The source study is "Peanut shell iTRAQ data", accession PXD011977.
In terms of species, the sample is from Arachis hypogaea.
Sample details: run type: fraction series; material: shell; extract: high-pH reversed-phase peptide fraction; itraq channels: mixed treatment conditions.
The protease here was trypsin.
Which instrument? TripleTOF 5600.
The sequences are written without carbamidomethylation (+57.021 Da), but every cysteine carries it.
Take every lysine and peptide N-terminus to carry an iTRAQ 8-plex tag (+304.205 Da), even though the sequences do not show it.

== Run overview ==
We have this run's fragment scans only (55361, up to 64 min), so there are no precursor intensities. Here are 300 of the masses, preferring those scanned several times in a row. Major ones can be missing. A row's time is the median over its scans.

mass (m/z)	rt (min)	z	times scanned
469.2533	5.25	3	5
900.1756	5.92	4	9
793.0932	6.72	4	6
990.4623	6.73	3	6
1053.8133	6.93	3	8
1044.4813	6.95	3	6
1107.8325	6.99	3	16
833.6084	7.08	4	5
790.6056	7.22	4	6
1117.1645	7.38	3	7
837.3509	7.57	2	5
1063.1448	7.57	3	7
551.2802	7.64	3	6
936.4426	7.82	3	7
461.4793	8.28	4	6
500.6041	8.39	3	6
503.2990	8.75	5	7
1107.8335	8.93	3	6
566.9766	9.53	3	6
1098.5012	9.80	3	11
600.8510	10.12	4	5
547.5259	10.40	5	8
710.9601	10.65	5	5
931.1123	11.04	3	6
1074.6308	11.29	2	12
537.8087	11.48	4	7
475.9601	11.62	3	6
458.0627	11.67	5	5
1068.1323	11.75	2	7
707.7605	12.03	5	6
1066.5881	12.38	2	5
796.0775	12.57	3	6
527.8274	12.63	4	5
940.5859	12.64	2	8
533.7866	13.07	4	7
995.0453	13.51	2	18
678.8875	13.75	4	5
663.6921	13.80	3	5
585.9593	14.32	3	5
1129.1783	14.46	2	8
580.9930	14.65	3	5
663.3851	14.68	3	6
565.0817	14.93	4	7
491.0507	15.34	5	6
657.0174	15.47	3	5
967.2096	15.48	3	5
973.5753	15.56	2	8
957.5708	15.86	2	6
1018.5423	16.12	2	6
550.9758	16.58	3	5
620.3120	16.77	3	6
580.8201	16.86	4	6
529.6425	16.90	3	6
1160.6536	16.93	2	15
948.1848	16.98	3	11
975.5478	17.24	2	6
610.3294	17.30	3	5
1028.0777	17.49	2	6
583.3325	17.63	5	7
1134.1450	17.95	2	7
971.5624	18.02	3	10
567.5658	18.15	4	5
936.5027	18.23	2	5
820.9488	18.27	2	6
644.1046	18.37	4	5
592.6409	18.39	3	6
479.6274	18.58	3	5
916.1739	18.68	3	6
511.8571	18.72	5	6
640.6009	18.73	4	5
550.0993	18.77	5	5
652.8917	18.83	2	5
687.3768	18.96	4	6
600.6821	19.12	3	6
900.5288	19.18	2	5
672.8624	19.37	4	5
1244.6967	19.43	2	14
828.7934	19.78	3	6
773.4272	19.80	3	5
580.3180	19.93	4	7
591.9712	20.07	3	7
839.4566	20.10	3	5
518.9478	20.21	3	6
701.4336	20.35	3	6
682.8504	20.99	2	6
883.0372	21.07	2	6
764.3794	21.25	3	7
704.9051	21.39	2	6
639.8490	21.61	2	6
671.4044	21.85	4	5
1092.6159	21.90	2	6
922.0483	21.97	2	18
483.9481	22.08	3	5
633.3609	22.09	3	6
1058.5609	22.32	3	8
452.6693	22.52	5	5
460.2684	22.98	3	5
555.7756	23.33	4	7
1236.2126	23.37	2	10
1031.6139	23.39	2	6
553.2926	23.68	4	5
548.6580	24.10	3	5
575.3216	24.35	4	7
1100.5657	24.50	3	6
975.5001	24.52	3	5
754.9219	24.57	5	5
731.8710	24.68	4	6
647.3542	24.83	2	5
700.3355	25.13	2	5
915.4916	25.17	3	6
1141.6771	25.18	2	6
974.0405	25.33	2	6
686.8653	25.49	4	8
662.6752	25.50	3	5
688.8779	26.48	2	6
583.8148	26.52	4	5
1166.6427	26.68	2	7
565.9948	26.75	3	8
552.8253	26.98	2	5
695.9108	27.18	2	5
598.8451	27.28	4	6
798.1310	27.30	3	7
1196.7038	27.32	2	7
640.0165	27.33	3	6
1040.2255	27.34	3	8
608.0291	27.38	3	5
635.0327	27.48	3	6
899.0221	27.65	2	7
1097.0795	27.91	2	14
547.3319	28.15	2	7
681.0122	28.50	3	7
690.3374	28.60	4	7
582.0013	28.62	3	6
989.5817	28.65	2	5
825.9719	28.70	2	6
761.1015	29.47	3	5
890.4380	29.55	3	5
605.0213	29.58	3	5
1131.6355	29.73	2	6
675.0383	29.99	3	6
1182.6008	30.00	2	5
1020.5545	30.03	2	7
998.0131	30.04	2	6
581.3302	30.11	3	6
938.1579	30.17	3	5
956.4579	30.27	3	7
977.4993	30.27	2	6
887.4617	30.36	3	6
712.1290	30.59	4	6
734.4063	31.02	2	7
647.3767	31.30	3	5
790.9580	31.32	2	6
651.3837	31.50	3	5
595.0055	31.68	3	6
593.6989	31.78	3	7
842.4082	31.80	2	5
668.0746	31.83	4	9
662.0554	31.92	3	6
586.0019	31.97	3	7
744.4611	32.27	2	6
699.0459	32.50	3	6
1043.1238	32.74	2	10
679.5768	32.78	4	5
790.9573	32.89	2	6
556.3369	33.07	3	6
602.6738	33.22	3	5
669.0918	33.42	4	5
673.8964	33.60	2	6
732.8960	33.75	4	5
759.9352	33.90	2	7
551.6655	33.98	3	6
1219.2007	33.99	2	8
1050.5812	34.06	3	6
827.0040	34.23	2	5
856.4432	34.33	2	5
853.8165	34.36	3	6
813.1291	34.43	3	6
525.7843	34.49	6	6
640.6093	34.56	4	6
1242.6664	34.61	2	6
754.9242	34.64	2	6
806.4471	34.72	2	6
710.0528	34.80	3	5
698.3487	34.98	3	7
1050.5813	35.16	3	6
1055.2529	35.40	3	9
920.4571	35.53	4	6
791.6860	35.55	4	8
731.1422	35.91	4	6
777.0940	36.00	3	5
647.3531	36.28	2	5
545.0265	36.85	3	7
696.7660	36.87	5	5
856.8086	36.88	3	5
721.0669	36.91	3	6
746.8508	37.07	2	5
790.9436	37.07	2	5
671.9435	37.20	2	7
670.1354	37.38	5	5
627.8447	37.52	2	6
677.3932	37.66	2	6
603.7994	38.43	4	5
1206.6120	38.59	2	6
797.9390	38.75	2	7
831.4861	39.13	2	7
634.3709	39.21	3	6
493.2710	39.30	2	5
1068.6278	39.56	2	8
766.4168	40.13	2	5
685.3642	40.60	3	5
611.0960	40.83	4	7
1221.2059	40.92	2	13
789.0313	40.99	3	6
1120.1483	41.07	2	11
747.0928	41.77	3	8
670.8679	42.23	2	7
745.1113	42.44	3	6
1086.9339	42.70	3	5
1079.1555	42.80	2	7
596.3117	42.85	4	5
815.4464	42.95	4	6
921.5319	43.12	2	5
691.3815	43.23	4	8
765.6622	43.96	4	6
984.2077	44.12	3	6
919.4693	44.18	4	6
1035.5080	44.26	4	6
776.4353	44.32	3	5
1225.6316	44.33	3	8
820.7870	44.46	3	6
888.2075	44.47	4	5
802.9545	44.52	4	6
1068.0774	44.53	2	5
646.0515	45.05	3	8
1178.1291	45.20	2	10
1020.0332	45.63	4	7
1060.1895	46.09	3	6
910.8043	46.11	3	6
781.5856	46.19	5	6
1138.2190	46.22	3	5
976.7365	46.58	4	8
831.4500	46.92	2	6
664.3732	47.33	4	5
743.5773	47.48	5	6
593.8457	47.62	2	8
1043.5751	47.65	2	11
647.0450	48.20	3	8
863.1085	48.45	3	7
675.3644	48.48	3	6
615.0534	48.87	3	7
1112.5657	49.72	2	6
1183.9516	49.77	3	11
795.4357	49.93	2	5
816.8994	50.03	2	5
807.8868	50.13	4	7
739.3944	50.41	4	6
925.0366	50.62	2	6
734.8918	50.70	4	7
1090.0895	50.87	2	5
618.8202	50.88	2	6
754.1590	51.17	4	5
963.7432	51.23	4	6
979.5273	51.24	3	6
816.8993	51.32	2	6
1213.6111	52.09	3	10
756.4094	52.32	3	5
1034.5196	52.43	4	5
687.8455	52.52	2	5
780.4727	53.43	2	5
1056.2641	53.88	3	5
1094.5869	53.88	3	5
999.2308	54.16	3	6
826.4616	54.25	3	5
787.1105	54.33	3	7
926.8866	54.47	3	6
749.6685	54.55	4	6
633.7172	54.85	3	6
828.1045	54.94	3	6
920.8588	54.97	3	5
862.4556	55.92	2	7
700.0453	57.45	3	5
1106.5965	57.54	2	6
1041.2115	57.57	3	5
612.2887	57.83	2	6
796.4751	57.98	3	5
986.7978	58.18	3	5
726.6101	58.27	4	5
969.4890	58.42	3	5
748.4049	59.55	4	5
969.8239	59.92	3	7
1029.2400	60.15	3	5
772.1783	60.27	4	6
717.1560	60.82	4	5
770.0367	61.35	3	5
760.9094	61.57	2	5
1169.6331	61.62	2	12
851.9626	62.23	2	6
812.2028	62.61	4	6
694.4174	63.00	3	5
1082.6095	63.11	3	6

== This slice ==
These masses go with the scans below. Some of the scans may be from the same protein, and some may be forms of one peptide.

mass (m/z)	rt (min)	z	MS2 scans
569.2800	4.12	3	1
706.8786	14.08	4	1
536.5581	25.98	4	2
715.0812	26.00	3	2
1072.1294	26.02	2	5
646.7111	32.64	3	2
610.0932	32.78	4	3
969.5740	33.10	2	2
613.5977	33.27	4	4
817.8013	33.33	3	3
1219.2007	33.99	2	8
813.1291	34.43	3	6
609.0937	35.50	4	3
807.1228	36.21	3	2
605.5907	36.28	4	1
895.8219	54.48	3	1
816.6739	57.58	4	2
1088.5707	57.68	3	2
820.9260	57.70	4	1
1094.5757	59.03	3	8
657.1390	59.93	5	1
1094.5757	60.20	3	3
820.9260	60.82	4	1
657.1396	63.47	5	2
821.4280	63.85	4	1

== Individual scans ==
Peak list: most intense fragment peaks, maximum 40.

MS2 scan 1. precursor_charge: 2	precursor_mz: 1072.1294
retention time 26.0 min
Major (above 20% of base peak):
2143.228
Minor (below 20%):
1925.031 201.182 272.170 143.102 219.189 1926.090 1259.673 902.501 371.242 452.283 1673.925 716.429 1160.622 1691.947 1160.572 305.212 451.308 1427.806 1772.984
Peptide candidates:
* FKVEEGEVFVVPR	high, 90%
Peak identities:
272.170,y(2)
371.242,y(3)
716.429,y(6)
902.501,y(8)
1160.572,y(10)
1259.673,y(11)
1691.947,y(12)
452.283,b(1)
1427.806,b(7)
1673.925,b(9)
1772.984,b(10)
2143.228,precursor
305.212,cleaved tag

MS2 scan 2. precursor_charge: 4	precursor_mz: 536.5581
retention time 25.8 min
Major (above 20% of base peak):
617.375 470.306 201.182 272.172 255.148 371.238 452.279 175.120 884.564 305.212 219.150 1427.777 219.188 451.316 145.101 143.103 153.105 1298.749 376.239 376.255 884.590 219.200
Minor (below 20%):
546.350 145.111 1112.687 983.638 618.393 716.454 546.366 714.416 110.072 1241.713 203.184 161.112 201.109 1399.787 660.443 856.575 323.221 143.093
Same neutral mass as scan 1, at another charge and at about the same time. Shared peaks include scan 1's b(1), b(7), y(2) and y(3).
Peptide candidates:
* FKVEEGEVFVVPR	very high, 99%
Peak identities:
175.120,y(1)
272.172,y(2)
371.238,y(3)
470.306,y(4)
617.375,y(5)
716.454,y(6)
452.279,b(1)
884.590,b(2)
983.638,b(3)
1112.687,b(4)
1241.713,b(5)
1298.749,b(6)
1427.777,b(7)
714.416,b(7)++
255.148,y(2)-NH3
856.575,a(2)
305.212,cleaved tag

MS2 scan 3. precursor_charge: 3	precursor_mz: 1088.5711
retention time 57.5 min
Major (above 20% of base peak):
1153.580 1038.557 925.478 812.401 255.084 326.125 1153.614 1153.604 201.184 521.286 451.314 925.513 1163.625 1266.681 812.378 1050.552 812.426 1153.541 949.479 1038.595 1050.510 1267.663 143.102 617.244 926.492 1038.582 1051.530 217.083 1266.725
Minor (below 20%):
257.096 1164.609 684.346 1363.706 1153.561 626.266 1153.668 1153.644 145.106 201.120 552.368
Peptide candidates:
* TDYQLIDISEDGFVSLLTEN(-nh3)GNTK	very low, 35%
* TDYQLIDISEDGFVSLLTENGN(-nh3)TK	very low, 35%
The site of the modification is ambiguous.
Peak identities, taking the likeliest candidate:
451.314,y(1)
552.368,y(2)
949.479,y(6)
1050.552,y(7)
1163.625,y(8)
521.286,b(2)
684.346,b(3)
812.401,b(4)
925.478,b(5)
1038.582,b(6)
1153.604,b(7)
1266.681,b(8)
1363.706,y(22)-NH3++

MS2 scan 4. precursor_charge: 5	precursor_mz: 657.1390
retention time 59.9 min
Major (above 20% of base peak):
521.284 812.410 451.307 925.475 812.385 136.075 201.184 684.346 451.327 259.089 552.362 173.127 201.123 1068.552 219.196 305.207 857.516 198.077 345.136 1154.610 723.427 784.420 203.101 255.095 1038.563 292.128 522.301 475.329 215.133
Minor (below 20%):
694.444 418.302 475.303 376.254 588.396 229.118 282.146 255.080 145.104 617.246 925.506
Peptide candidates:
* TDYQLIDISEDGFVSLLTEN(deam)GNTK	moderate, 80%
Peak identities:
451.327,y(1)
552.362,y(2)
723.427,y(4)
1068.552,y(7)
521.284,b(2)
684.346,b(3)
812.410,b(4)
925.506,b(5)
1038.563,b(6)
136.075,Y immonium

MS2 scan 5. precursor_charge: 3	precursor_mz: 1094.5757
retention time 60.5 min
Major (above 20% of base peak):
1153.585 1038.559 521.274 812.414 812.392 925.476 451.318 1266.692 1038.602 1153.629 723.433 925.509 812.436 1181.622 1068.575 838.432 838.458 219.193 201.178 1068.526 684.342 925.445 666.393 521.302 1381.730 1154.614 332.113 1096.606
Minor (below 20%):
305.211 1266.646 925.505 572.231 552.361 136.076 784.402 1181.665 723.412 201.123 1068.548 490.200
Peptide candidates:
* TDYQLIDISEDGFVSLLTEN(deam)GNTK	very high, 99%
Peak identities:
451.318,y(1)
552.361,y(2)
723.433,y(4)
838.458,y(5)
1068.548,y(7)
1181.622,y(8)
1381.730,y(10)
684.342,b(3)
812.414,b(4)
925.505,b(5)
1038.559,b(6)
1153.585,b(7)
1266.692,b(8)
201.123,int. IS
136.076,Y immonium
305.211,cleaved tag

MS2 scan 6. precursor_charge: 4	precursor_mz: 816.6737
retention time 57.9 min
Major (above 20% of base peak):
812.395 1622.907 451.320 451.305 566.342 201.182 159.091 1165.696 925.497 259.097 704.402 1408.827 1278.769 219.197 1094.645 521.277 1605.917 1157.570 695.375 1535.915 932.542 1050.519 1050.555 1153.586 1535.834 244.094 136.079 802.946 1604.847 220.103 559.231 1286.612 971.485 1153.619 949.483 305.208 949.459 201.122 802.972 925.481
Peptide candidates:
* TDYQLIDISEDGFVSLLTEN(-nh3)GNTK	very low, 20%
* TDYQLIDISEDGFVSLLTENGN(-nh3)TK	very low, 20%
The site of the modification is ambiguous.
Peak identities, taking the likeliest candidate:
451.320,y(1)
949.483,y(6)
1050.519,y(7)
812.395,b(4)
925.497,b(5)
1153.619,b(7)
136.079,Y immonium

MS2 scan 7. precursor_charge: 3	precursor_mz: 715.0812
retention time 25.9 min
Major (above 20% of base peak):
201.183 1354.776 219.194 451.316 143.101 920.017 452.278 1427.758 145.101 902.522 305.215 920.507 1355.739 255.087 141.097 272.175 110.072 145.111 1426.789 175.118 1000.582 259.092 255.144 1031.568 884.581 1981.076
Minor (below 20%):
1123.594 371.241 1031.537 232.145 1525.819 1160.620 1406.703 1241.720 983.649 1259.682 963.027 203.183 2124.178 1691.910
Same neutral mass as scan 2, at another charge and at about the same time. Shared peaks include that scan's b(1), b(2), b(3), b(5), y(1), y(2) and y(3).
Peptide candidates:
* FKVEEGEVFVVPR	very high, 99%
Peak identities:
175.118,y(1)
272.175,y(2)
371.241,y(3)
902.522,y(8)
1031.537,y(9)
1259.682,y(11)
452.278,b(1)
884.581,b(2)
983.649,b(3)
1241.720,b(5)
255.144,y(2)-NH3
305.215,cleaved tag

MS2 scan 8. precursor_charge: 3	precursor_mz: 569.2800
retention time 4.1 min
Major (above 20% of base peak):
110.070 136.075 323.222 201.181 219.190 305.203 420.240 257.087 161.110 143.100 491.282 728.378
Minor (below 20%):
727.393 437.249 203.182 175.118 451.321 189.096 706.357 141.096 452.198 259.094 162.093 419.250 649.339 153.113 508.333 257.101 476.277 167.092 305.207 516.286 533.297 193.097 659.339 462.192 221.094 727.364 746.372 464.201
Peptide candidates:
* DAASGASDPNVQNR	high, 90%
Peak identities:
175.118,y(1)
516.286,y(4)
727.393,y(6)
420.240,b(1)
491.282,b(2)
649.339,b(4)
706.357,b(5)

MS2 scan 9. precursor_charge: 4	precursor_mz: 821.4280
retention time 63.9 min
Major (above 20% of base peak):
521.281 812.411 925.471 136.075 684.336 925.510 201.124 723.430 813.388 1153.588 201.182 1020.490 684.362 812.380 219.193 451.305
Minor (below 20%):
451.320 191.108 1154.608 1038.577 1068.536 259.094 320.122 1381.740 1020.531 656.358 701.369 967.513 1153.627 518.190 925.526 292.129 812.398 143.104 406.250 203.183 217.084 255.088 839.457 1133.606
Peptide candidates:
* TDYQLIDISEDGFVSLLTEN(deam)GNTK with an M+1 precursor	high, 85%
Peak identities:
451.320,y(1)
723.430,y(4)
967.513,y(6)
1068.536,y(7)
1381.740,y(10)
521.281,b(2)
684.362,b(3)
812.411,b(4)
925.510,b(5)
1038.577,b(6)
1153.588,b(7)
656.358,a(3)
201.124,int. IS
292.129,int. YQ
320.122,int. DGF
136.075,Y immonium

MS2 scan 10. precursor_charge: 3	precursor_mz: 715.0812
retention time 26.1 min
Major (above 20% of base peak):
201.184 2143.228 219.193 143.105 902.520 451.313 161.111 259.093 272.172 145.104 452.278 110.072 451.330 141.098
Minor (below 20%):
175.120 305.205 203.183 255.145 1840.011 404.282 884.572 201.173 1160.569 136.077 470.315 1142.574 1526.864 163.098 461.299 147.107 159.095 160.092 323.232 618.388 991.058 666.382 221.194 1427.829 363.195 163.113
The same precursor as scan 7 and at about the same time. Recurring here: that scan's b(1), b(2), y(1), y(2) and y(8).
Peptide candidates:
* FKVEEGEVFVVPR	very high, 99%
Peak identities:
175.120,y(1)
272.172,y(2)
470.315,y(4)
902.520,y(8)
452.278,b(1)
884.572,b(2)
1526.864,b(8)
255.145,y(2)-NH3
1142.574,y(10)-H2O

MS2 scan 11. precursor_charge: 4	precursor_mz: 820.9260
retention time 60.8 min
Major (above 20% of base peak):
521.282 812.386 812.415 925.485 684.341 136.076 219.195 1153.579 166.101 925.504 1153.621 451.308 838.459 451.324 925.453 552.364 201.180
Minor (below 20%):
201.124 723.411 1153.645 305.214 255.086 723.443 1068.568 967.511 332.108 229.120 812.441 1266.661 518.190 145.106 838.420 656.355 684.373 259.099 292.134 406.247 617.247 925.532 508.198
Relative to scan 5, the neutral mass is about 1.03 Da lighter. Recurring here: that scan's b(3), b(4), b(5), y(1), y(2) and y(4).
Peptide candidates:
* TDYQLIDISEDGFVSLLTENGNTK	high, 90%
Peak identities:
451.324,y(1)
552.364,y(2)
723.443,y(4)
521.282,b(2)
684.341,b(3)
812.415,b(4)
925.485,b(5)
1153.621,b(7)
656.355,a(3)
201.124,int. IS
229.120,int. ID
332.108,int. SED
136.076,Y immonium
305.214,cleaved tag

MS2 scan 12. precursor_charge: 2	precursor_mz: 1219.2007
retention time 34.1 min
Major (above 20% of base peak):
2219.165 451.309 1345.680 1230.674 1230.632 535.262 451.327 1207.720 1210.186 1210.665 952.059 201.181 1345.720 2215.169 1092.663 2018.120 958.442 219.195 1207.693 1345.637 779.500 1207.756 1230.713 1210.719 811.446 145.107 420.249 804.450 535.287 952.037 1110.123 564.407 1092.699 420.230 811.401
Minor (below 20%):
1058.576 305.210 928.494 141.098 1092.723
Peptide candidates:
* DDLRLPTDDSLLSQIK	high, 90%
Peak identities:
564.407,y(2)
779.500,y(4)
1092.699,y(7)
1207.720,y(8)
952.059,y(14)++
2018.120,y(15)
535.262,b(2)
804.450,b(4)
1230.674,b(8)
1345.680,b(9)
928.494,b(14)-H2O++
1210.186,precursor-H2O++
1210.665,precursor-NH3++
305.210,cleaved tag

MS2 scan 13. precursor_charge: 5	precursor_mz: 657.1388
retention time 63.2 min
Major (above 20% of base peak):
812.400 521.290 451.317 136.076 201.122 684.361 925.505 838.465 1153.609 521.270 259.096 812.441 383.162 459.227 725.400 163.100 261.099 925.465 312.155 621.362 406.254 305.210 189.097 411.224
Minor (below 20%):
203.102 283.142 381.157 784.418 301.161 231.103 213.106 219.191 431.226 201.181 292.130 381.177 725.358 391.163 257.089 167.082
The same neutral mass as scan 5, in a different charge state, but 3 min later. The peaks in common include that scan's b(4), b(5), b(7), y(1) and y(5).
Peptide candidates:
* TDYQLIDISEDGFVSLLTEN(deam)GNTK	moderate, 80%
* TDYQLIDISEDGFVSLLTENGN(deam)TK	very low, 10%
Peak identities, taking the likeliest candidate:
451.317,y(1)
838.465,y(5)
406.254,b(1)
521.290,b(2)
684.361,b(3)
812.400,b(4)
925.505,b(5)
1153.609,b(7)
411.224,y(5)-NH3++
784.418,a(4)
201.122,int. IS
292.130,int. YQ
136.076,Y immonium

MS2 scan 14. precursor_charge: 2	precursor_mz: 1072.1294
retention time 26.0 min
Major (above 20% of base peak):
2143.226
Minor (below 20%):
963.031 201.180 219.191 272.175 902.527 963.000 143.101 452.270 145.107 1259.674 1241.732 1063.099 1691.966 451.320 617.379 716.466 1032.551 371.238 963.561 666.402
The same precursor as scan 1 and at about the same time. Recurring here: that scan's y(2), y(3), y(11) and y(12).
Peptide candidates:
* FKVEEGEVFVVPR	high, 90%
Peak identities:
272.175,y(2)
371.238,y(3)
617.379,y(5)
902.527,y(8)
1259.674,y(11)
1691.966,y(12)
1241.732,b(5)
1063.099,precursor-H2O++

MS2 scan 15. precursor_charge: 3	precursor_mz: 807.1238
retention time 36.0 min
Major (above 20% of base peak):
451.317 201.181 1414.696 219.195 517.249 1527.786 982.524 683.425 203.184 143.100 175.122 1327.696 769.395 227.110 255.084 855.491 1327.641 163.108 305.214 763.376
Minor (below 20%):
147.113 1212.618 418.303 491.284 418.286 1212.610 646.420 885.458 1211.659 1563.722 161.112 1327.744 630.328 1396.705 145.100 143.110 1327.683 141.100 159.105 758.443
Peptide candidates:
* D(-h2o)DLRLPTDDSLLSQIK	very low, 20%
* DD(-h2o)LRLPTDDSLLSQIK	very low, 20%
The site of the modification is ambiguous.
Peak identities, taking the likeliest candidate:
451.317,y(1)
517.249,b(2)
630.328,b(3)
1212.618,b(8)
1327.683,b(9)
1414.696,b(10)
1527.786,b(11)
769.395,b(4)-NH3
1396.705,b(10)-H2O

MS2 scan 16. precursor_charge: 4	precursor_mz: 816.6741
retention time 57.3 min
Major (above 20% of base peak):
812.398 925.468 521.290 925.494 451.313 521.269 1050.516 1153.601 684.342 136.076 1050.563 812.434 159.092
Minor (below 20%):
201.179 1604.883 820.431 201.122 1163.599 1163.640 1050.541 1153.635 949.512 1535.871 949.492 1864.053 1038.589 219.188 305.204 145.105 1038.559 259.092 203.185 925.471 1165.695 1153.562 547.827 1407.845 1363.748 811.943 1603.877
Peptide candidates:
* TDYQLIDISEDGFVSLLTEN(-nh3)GNTK	very low, 35%
* TDYQLIDISEDGFVSLLTENGN(-nh3)TK	very low, 35%
The site of the modification is ambiguous.
Peak identities, taking the likeliest candidate:
451.313,y(1)
820.431,y(5)
949.492,y(6)
1050.541,y(7)
1163.640,y(8)
1363.748,y(10)
521.290,b(2)
684.342,b(3)
812.398,b(4)
925.494,b(5)
1038.589,b(6)
1153.601,b(7)
812.434,precursor-NH3++++
201.122,int. IS
136.076,Y immonium

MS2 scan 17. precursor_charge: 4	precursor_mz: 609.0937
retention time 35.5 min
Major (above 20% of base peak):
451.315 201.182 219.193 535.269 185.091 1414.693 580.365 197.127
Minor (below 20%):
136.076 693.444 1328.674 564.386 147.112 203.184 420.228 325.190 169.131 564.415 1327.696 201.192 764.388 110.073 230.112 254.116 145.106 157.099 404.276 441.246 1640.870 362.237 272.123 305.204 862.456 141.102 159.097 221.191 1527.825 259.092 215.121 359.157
Peptide candidates:
* DDLRLPTDD(-h2o)SLLTQIK	very low, 10%
* DDLRLPTD(-h2o)DSLLTQIK	very low, 10%
* DDLRLPT(-h2o)DDSLLTQIK	very low, 10%
The site of the modification is ambiguous.
Peak identities, taking the likeliest candidate:
451.315,y(1)
535.269,b(2)
1327.696,b(9)
1414.693,b(10)
1527.825,b(11)
764.388,b(11)++
1640.870,b(12)
862.456,b(13)-H2O++

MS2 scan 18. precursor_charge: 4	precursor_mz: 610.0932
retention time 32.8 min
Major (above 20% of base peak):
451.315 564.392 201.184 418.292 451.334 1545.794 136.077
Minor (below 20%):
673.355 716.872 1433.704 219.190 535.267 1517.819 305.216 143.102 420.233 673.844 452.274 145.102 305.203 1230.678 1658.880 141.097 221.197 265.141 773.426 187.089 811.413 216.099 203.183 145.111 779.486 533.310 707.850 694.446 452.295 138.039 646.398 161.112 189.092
Same neutral mass as scan 12, at another charge. Recurring here: that scan's b(2), b(8) and y(4).
Peptide candidates:
* DDLRLPTDDSLLSQIK	very high, 99%
Peak identities:
451.315,y(1)
564.392,y(2)
779.486,y(4)
420.233,b(1)
535.267,b(2)
1230.678,b(8)
673.355,b(9)++
716.872,b(10)++
1545.794,b(11)
1658.880,b(12)
707.850,b(10)-H2O++

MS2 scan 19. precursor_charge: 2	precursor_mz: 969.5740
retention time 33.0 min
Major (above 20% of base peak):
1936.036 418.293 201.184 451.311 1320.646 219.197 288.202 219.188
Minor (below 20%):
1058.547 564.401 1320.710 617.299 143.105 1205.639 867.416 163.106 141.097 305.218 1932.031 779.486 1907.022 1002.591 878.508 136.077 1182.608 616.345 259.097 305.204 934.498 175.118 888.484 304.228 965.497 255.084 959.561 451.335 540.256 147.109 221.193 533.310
Relative to scan 18, this peptide measures about 499.21 Da lighter. Shared peaks include that scan's y(1), y(2) and y(4).
Peptide candidates:
* LPTDDSLLSQIK	high, 90%
Peak identities:
451.311,y(1)
564.401,y(2)
779.486,y(4)
418.293,b(1)

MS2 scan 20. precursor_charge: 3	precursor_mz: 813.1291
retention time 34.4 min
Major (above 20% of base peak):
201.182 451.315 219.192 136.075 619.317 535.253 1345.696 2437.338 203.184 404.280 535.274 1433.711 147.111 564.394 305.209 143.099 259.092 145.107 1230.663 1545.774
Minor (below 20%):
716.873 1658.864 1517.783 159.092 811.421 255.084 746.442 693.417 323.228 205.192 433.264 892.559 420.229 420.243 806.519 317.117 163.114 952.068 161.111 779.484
Same neutral mass as scan 12, in a different charge state and at about the same time. Shared peaks include that scan's b(2), b(8), b(9), y(2), y(4) and y(14)++.
Peptide candidates:
* DDLRLPTDDSLLSQIK	very high, 99%
Peak identities:
451.315,y(1)
564.394,y(2)
779.484,y(4)
952.068,y(14)++
420.243,b(1)
535.274,b(2)
1230.663,b(8)
1345.696,b(9)
716.873,b(10)++
1658.864,b(12)

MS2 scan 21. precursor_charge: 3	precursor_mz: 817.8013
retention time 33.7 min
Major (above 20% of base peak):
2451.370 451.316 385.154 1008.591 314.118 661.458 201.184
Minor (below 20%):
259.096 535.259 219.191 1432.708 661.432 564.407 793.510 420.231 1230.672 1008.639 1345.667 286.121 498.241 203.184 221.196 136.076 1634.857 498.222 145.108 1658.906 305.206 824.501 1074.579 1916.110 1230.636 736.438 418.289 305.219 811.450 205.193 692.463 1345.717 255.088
Peptide candidates:
* DDLRLPTDDSLLTQIK	very high, 99%
Peak identities:
451.316,y(1)
564.407,y(2)
692.463,y(3)
793.510,y(4)
420.231,b(1)
535.259,b(2)
1230.672,b(8)
1345.667,b(9)
1432.708,b(10)
1658.906,b(12)

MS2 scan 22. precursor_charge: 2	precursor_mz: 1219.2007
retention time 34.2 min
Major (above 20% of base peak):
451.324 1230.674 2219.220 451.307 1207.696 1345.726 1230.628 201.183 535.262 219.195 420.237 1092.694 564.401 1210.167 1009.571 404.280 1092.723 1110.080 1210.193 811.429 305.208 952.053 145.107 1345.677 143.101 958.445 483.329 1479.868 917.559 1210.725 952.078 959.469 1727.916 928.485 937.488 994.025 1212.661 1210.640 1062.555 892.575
The same precursor as scan 12 and at about the same time. Shared peaks include scan 12's b(2), b(8), b(9), y(2), y(7), y(8) and y(14)++.
Peptide candidates:
* DDLRLPTDDSLLSQIK	high, 90%
Peak identities:
451.324,y(1)
564.401,y(2)
892.575,y(5)
1092.694,y(7)
1207.696,y(8)
952.053,y(14)++
1009.571,y(15)++
420.237,b(1)
535.262,b(2)
1230.674,b(8)
1345.677,b(9)
937.488,b(14)++
994.025,b(15)++
1212.661,b(8)-H2O
1727.916,b(13)-H2O
928.485,b(14)-H2O++
1210.193,precursor-H2O++
305.208,cleaved tag

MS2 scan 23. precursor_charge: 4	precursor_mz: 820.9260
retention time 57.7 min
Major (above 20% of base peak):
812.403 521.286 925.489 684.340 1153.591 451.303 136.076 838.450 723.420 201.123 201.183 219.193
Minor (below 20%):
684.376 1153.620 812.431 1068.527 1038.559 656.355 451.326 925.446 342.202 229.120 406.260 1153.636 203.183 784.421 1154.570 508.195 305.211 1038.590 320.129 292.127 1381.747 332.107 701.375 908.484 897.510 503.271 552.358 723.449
Same precursor as scan 11, but 3 min earlier. The peaks in common include that scan's b(2), b(3), b(4), b(5), y(1) and y(2).
Peptide candidates:
* TDYQLIDISEDGFVSLLTENGNTK	high, 90%
Peak identities:
451.326,y(1)
552.358,y(2)
723.420,y(4)
406.260,b(1)
521.286,b(2)
684.340,b(3)
812.403,b(4)
925.489,b(5)
1038.590,b(6)
1153.591,b(7)
503.271,b(2)-H2O
908.484,b(5)-NH3
656.355,a(3)
201.123,int. IS
292.127,int. YQ
332.107,int. SED
342.202,int. LID
136.076,Y immonium
305.211,cleaved tag

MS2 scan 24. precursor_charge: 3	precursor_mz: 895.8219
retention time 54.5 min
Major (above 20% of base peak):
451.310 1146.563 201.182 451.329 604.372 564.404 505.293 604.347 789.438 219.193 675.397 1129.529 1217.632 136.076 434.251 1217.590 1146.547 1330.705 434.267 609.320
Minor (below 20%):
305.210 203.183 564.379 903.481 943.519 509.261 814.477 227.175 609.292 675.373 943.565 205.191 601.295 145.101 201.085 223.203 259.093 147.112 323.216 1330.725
Peptide candidates:
* EAVANNNEAIVAELESYLK	very high, 99%
Peak identities:
451.310,y(1)
564.404,y(2)
434.251,b(1)
505.293,b(2)
604.372,b(3)
675.397,b(4)
789.438,b(5)
903.481,b(6)
1146.563,b(8)
1217.590,b(9)
1330.705,b(10)
1129.529,b(8)-NH3
201.085,int. EA
136.076,Y immonium
305.210,cleaved tag

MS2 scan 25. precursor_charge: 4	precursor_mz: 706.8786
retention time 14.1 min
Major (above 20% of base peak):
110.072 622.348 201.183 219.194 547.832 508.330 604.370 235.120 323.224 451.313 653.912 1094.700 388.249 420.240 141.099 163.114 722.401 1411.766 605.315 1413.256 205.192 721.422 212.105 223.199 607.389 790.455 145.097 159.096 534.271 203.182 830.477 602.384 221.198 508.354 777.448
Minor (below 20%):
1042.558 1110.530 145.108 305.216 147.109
Peptide candidates:
* KLEDIVPSSHNCDVPHVNR	high, 90%
Peak identities:
622.348,y(5)
721.422,y(6)
1110.530,y(9)
547.832,b(4)++
604.370,b(5)++
653.912,b(6)++
605.315,y(5)-NH3
110.072,H immonium
305.216,cleaved tag

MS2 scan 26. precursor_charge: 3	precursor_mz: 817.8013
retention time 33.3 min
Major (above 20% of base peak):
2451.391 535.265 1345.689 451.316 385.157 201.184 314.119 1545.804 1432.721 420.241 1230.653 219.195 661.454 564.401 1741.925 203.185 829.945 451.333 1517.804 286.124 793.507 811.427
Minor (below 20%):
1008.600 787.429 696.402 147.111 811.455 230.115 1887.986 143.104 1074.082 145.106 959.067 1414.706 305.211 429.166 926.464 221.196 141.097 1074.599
Same precursor as scan 21 and at about the same time. Shared peaks include scan 21's b(1), b(2), b(8), b(9), b(10), y(1), y(2) and y(4).
Peptide candidates:
* DDLRLPTDDSLLTQIK	very high, 99%
Peak identities:
451.316,y(1)
564.401,y(2)
793.507,y(4)
959.067,y(14)++
420.241,b(1)
535.265,b(2)
1230.653,b(8)
1345.689,b(9)
1432.721,b(10)
1545.804,b(11)
829.945,b(12)++
1887.986,b(14)
787.429,b(4)-NH3
1414.706,b(10)-H2O
1741.925,b(13)-H2O
1517.804,a(11)
2451.391,precursor
230.115,int. TQ
305.211,cleaved tag

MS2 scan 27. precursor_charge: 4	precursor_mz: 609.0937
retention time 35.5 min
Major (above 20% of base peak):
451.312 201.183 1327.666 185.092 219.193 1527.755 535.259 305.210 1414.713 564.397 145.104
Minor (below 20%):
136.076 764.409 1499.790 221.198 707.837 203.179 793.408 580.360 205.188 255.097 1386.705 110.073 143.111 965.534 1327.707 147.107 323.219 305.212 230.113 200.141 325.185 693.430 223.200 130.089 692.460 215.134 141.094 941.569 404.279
Peptide candidates:
* DDLRLPTDD(-h2o)SLLTQIK	very low, 15%
* DDLRLPTD(-h2o)DSLLTQIK	very low, 15%
* DDLRLPT(-h2o)DDSLLTQIK	very low, 10%
The site of the modification is ambiguous.
Peak identities, taking the likeliest candidate:
451.312,y(1)
564.397,y(2)
692.460,y(3)
535.259,b(2)
1327.666,b(9)
1414.713,b(10)
1527.755,b(11)
764.409,b(11)++
1499.790,y(11)-NH3
941.569,y(14)-NH3++
1386.705,a(10)
305.210,cleaved tag

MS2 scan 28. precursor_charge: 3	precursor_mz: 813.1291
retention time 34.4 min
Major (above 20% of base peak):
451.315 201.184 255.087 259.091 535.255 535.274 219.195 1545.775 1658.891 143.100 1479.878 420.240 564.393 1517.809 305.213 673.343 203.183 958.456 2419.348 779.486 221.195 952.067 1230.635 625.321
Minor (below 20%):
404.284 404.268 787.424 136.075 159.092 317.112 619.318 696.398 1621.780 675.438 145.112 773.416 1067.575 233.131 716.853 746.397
Same precursor as scan 20 and at about the same time. Recurring here: that scan's b(1), b(2), b(12), y(1), y(2), y(4) and y(14)++.
Peptide candidates:
* DDLRLPTDDSLLSQIK	very high, 99%
Peak identities:
451.315,y(1)
564.393,y(2)
779.486,y(4)
952.067,y(14)++
420.240,b(1)
535.274,b(2)
1230.635,b(8)
673.343,b(9)++
716.853,b(10)++
1545.775,b(11)
773.416,b(11)++
1658.891,b(12)
675.438,y(3)-NH3
787.424,b(4)-NH3
1517.809,a(11)
305.213,cleaved tag

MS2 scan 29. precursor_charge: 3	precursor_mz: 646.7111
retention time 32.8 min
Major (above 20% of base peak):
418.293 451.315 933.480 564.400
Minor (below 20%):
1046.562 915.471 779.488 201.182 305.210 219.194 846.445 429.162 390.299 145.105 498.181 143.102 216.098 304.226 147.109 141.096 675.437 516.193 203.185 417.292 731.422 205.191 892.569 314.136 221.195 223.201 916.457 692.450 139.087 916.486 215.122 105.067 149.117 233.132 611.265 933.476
Same neutral mass as scan 19, in a different charge state and at about the same time. The peaks in common include scan 19's b(1), y(1), y(2) and y(4).
Peptide candidates:
* LPTDDSLLSQIK	very high, 99%
Peak identities:
451.315,y(1)
564.400,y(2)
692.450,y(3)
779.488,y(4)
892.569,y(5)
418.293,b(1)
731.422,b(4)
846.445,b(5)
933.480,b(6)
1046.562,b(7)
675.437,y(3)-NH3
915.471,b(6)-H2O
390.299,a(1)
216.098,int. SQ
429.162,int. PTDD
516.193,int. PTDDS
305.210,cleaved tag

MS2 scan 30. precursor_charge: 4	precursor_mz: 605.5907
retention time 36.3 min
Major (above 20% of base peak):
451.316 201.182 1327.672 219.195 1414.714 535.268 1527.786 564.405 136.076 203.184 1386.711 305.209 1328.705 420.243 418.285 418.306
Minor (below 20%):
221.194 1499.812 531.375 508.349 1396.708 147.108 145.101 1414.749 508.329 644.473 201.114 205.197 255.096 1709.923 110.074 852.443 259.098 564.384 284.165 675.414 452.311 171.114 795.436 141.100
Peptide candidates:
* DDLRLPTDD(-h2o)SLLSQIK	very low, 15%
* DDLRLPTD(-h2o)DSLLSQIK	very low, 15%
* DDLRLPT(-h2o)DDSLLSQIK	very low, 10%
The site of the modification is ambiguous.
Peak identities, taking the likeliest candidate:
451.316,y(1)
564.405,y(2)
420.243,b(1)
535.268,b(2)
1327.672,b(9)
1414.714,b(10)
1527.786,b(11)
1396.708,b(10)-H2O
1709.923,b(13)-H2O
1386.711,a(10)
1499.812,a(11)

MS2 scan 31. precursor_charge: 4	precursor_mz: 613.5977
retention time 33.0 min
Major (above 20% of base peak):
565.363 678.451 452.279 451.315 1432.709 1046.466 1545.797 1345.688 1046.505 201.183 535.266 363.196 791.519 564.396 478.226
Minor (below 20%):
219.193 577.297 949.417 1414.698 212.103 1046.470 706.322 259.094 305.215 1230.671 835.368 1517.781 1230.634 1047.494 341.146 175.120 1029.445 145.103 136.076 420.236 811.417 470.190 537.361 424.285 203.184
Same neutral mass as scan 21, in a different charge state. Shared peaks include that scan's b(1), b(2), b(8), b(9), b(10), y(1) and y(2).
Peptide candidates:
* DDLRLPTDDSLLTQIK	very high, 99%
Peak identities:
451.315,y(1)
564.396,y(2)
420.236,b(1)
535.266,b(2)
1230.671,b(8)
1345.688,b(9)
1432.709,b(10)
1545.797,b(11)
1414.698,b(10)-H2O
Probably co-isolated: FIILPNEEVDTSR, 3+, precursor 613.00. Ions: y(1) 175.120, y(3) 363.196, y(4) 478.226, b(2) 565.363, y(7) 835.368, y(8) 949.417, y(9) 1046.466

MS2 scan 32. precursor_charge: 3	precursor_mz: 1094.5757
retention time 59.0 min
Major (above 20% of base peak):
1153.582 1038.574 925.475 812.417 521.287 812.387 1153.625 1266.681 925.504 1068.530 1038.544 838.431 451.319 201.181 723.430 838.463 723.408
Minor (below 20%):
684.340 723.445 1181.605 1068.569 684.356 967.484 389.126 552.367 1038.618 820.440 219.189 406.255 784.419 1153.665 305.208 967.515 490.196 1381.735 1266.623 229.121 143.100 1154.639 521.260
The same precursor as scan 5. Shared peaks include scan 5's b(6), b(8), y(1), y(2), y(4), y(5), y(7) and y(10).
Peptide candidates:
* TDYQLIDISEDGFVSLLTEN(deam)GNTK	very high, 98%
Peak identities:
451.319,y(1)
552.367,y(2)
723.430,y(4)
838.463,y(5)
967.515,y(6)
1068.530,y(7)
1381.735,y(10)
406.255,b(1)
521.287,b(2)
684.356,b(3)
812.417,b(4)
925.504,b(5)
1038.574,b(6)
1153.625,b(7)
1266.681,b(8)
820.440,y(5)-H2O
784.419,a(4)
229.121,int. ID

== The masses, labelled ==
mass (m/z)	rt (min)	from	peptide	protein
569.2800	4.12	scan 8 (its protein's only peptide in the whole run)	DAASGASDPNVQNR	J domain-containing protein (A0A445DS04) (rests on one peptide)
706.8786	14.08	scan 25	KLEDIVPSSHNCDVPHVNR	IF5A
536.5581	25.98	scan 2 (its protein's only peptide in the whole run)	FKVEEGEVFVVPR	Cupin type-1 domain-containing protein (A0A444Z9S0) (rests on one peptide)
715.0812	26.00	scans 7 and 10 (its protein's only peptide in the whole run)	FKVEEGEVFVVPR	Cupin type-1 domain-containing protein (A0A444Z9S0) (rests on one peptide)
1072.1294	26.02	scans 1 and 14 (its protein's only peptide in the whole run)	FKVEEGEVFVVPR	Cupin type-1 domain-containing protein (A0A444Z9S0) (rests on one peptide)
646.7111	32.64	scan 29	LPTDDSLLSQIK	a variant or close relative of IF5A
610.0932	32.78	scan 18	DDLRLPTDDSLLSQIK	a variant or close relative of IF5A
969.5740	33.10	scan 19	LPTDDSLLSQIK	a variant or close relative of IF5A
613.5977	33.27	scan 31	DDLRLPTDDSLLTQIK	IF5A
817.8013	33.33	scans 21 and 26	DDLRLPTDDSLLTQIK	IF5A
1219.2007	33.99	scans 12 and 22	DDLRLPTDDSLLSQIK	a variant or close relative of IF5A
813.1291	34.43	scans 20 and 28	DDLRLPTDDSLLSQIK	a variant or close relative of IF5A
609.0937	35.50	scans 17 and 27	DDLRLPTDD(-h2o)SLLTQIK (only a guess)	IF5A, if the peptide is right
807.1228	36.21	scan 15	D(-h2o)DLRLPTDDSLLSQIK (only a guess)	a variant or close relative of IF5A, if the peptide is right
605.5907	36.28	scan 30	DDLRLPTDD(-h2o)SLLSQIK (only a guess)	a variant or close relative of IF5A, if the peptide is right
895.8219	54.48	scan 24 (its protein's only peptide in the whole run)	EAVANNNEAIVAELESYLK	GrpE protein homolog (A0A444YQR0) (rests on one peptide)
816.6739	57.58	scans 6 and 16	TDYQLIDISEDGFVSLLTEN(-nh3)GNTK (only a guess)	IF5A, if the peptide is right
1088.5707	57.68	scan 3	TDYQLIDISEDGFVSLLTEN(-nh3)GNTK (only a guess)	IF5A, if the peptide is right
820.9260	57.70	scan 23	TDYQLIDISEDGFVSLLTENGNTK	IF5A
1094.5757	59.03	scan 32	TDYQLIDISEDGFVSLLTEN(deam)GNTK	IF5A
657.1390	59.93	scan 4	TDYQLIDISEDGFVSLLTEN(deam)GNTK (uncertain)	IF5A, if the peptide is right
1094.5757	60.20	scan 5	TDYQLIDISEDGFVSLLTEN(deam)GNTK	IF5A
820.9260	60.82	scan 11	TDYQLIDISEDGFVSLLTENGNTK	IF5A
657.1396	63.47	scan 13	TDYQLIDISEDGFVSLLTEN(deam)GNTK (uncertain)	IF5A
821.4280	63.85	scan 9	TDYQLIDISEDGFVSLLTEN(deam)GNTK with an M+1 precursor	IF5A

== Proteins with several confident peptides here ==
- Scans 5, 9, 11, 12, 13, 18, 19, 20, 21, 22, 23, 25, 26, 28, 29, 31 and 32: 5 peptides of Eukaryotic translation initiation factor 5A (IF5A, J7LMM2) or of its close relatives. Scans 3, 4, 6, 15, 16, 17, 27 and 30 may belong here too.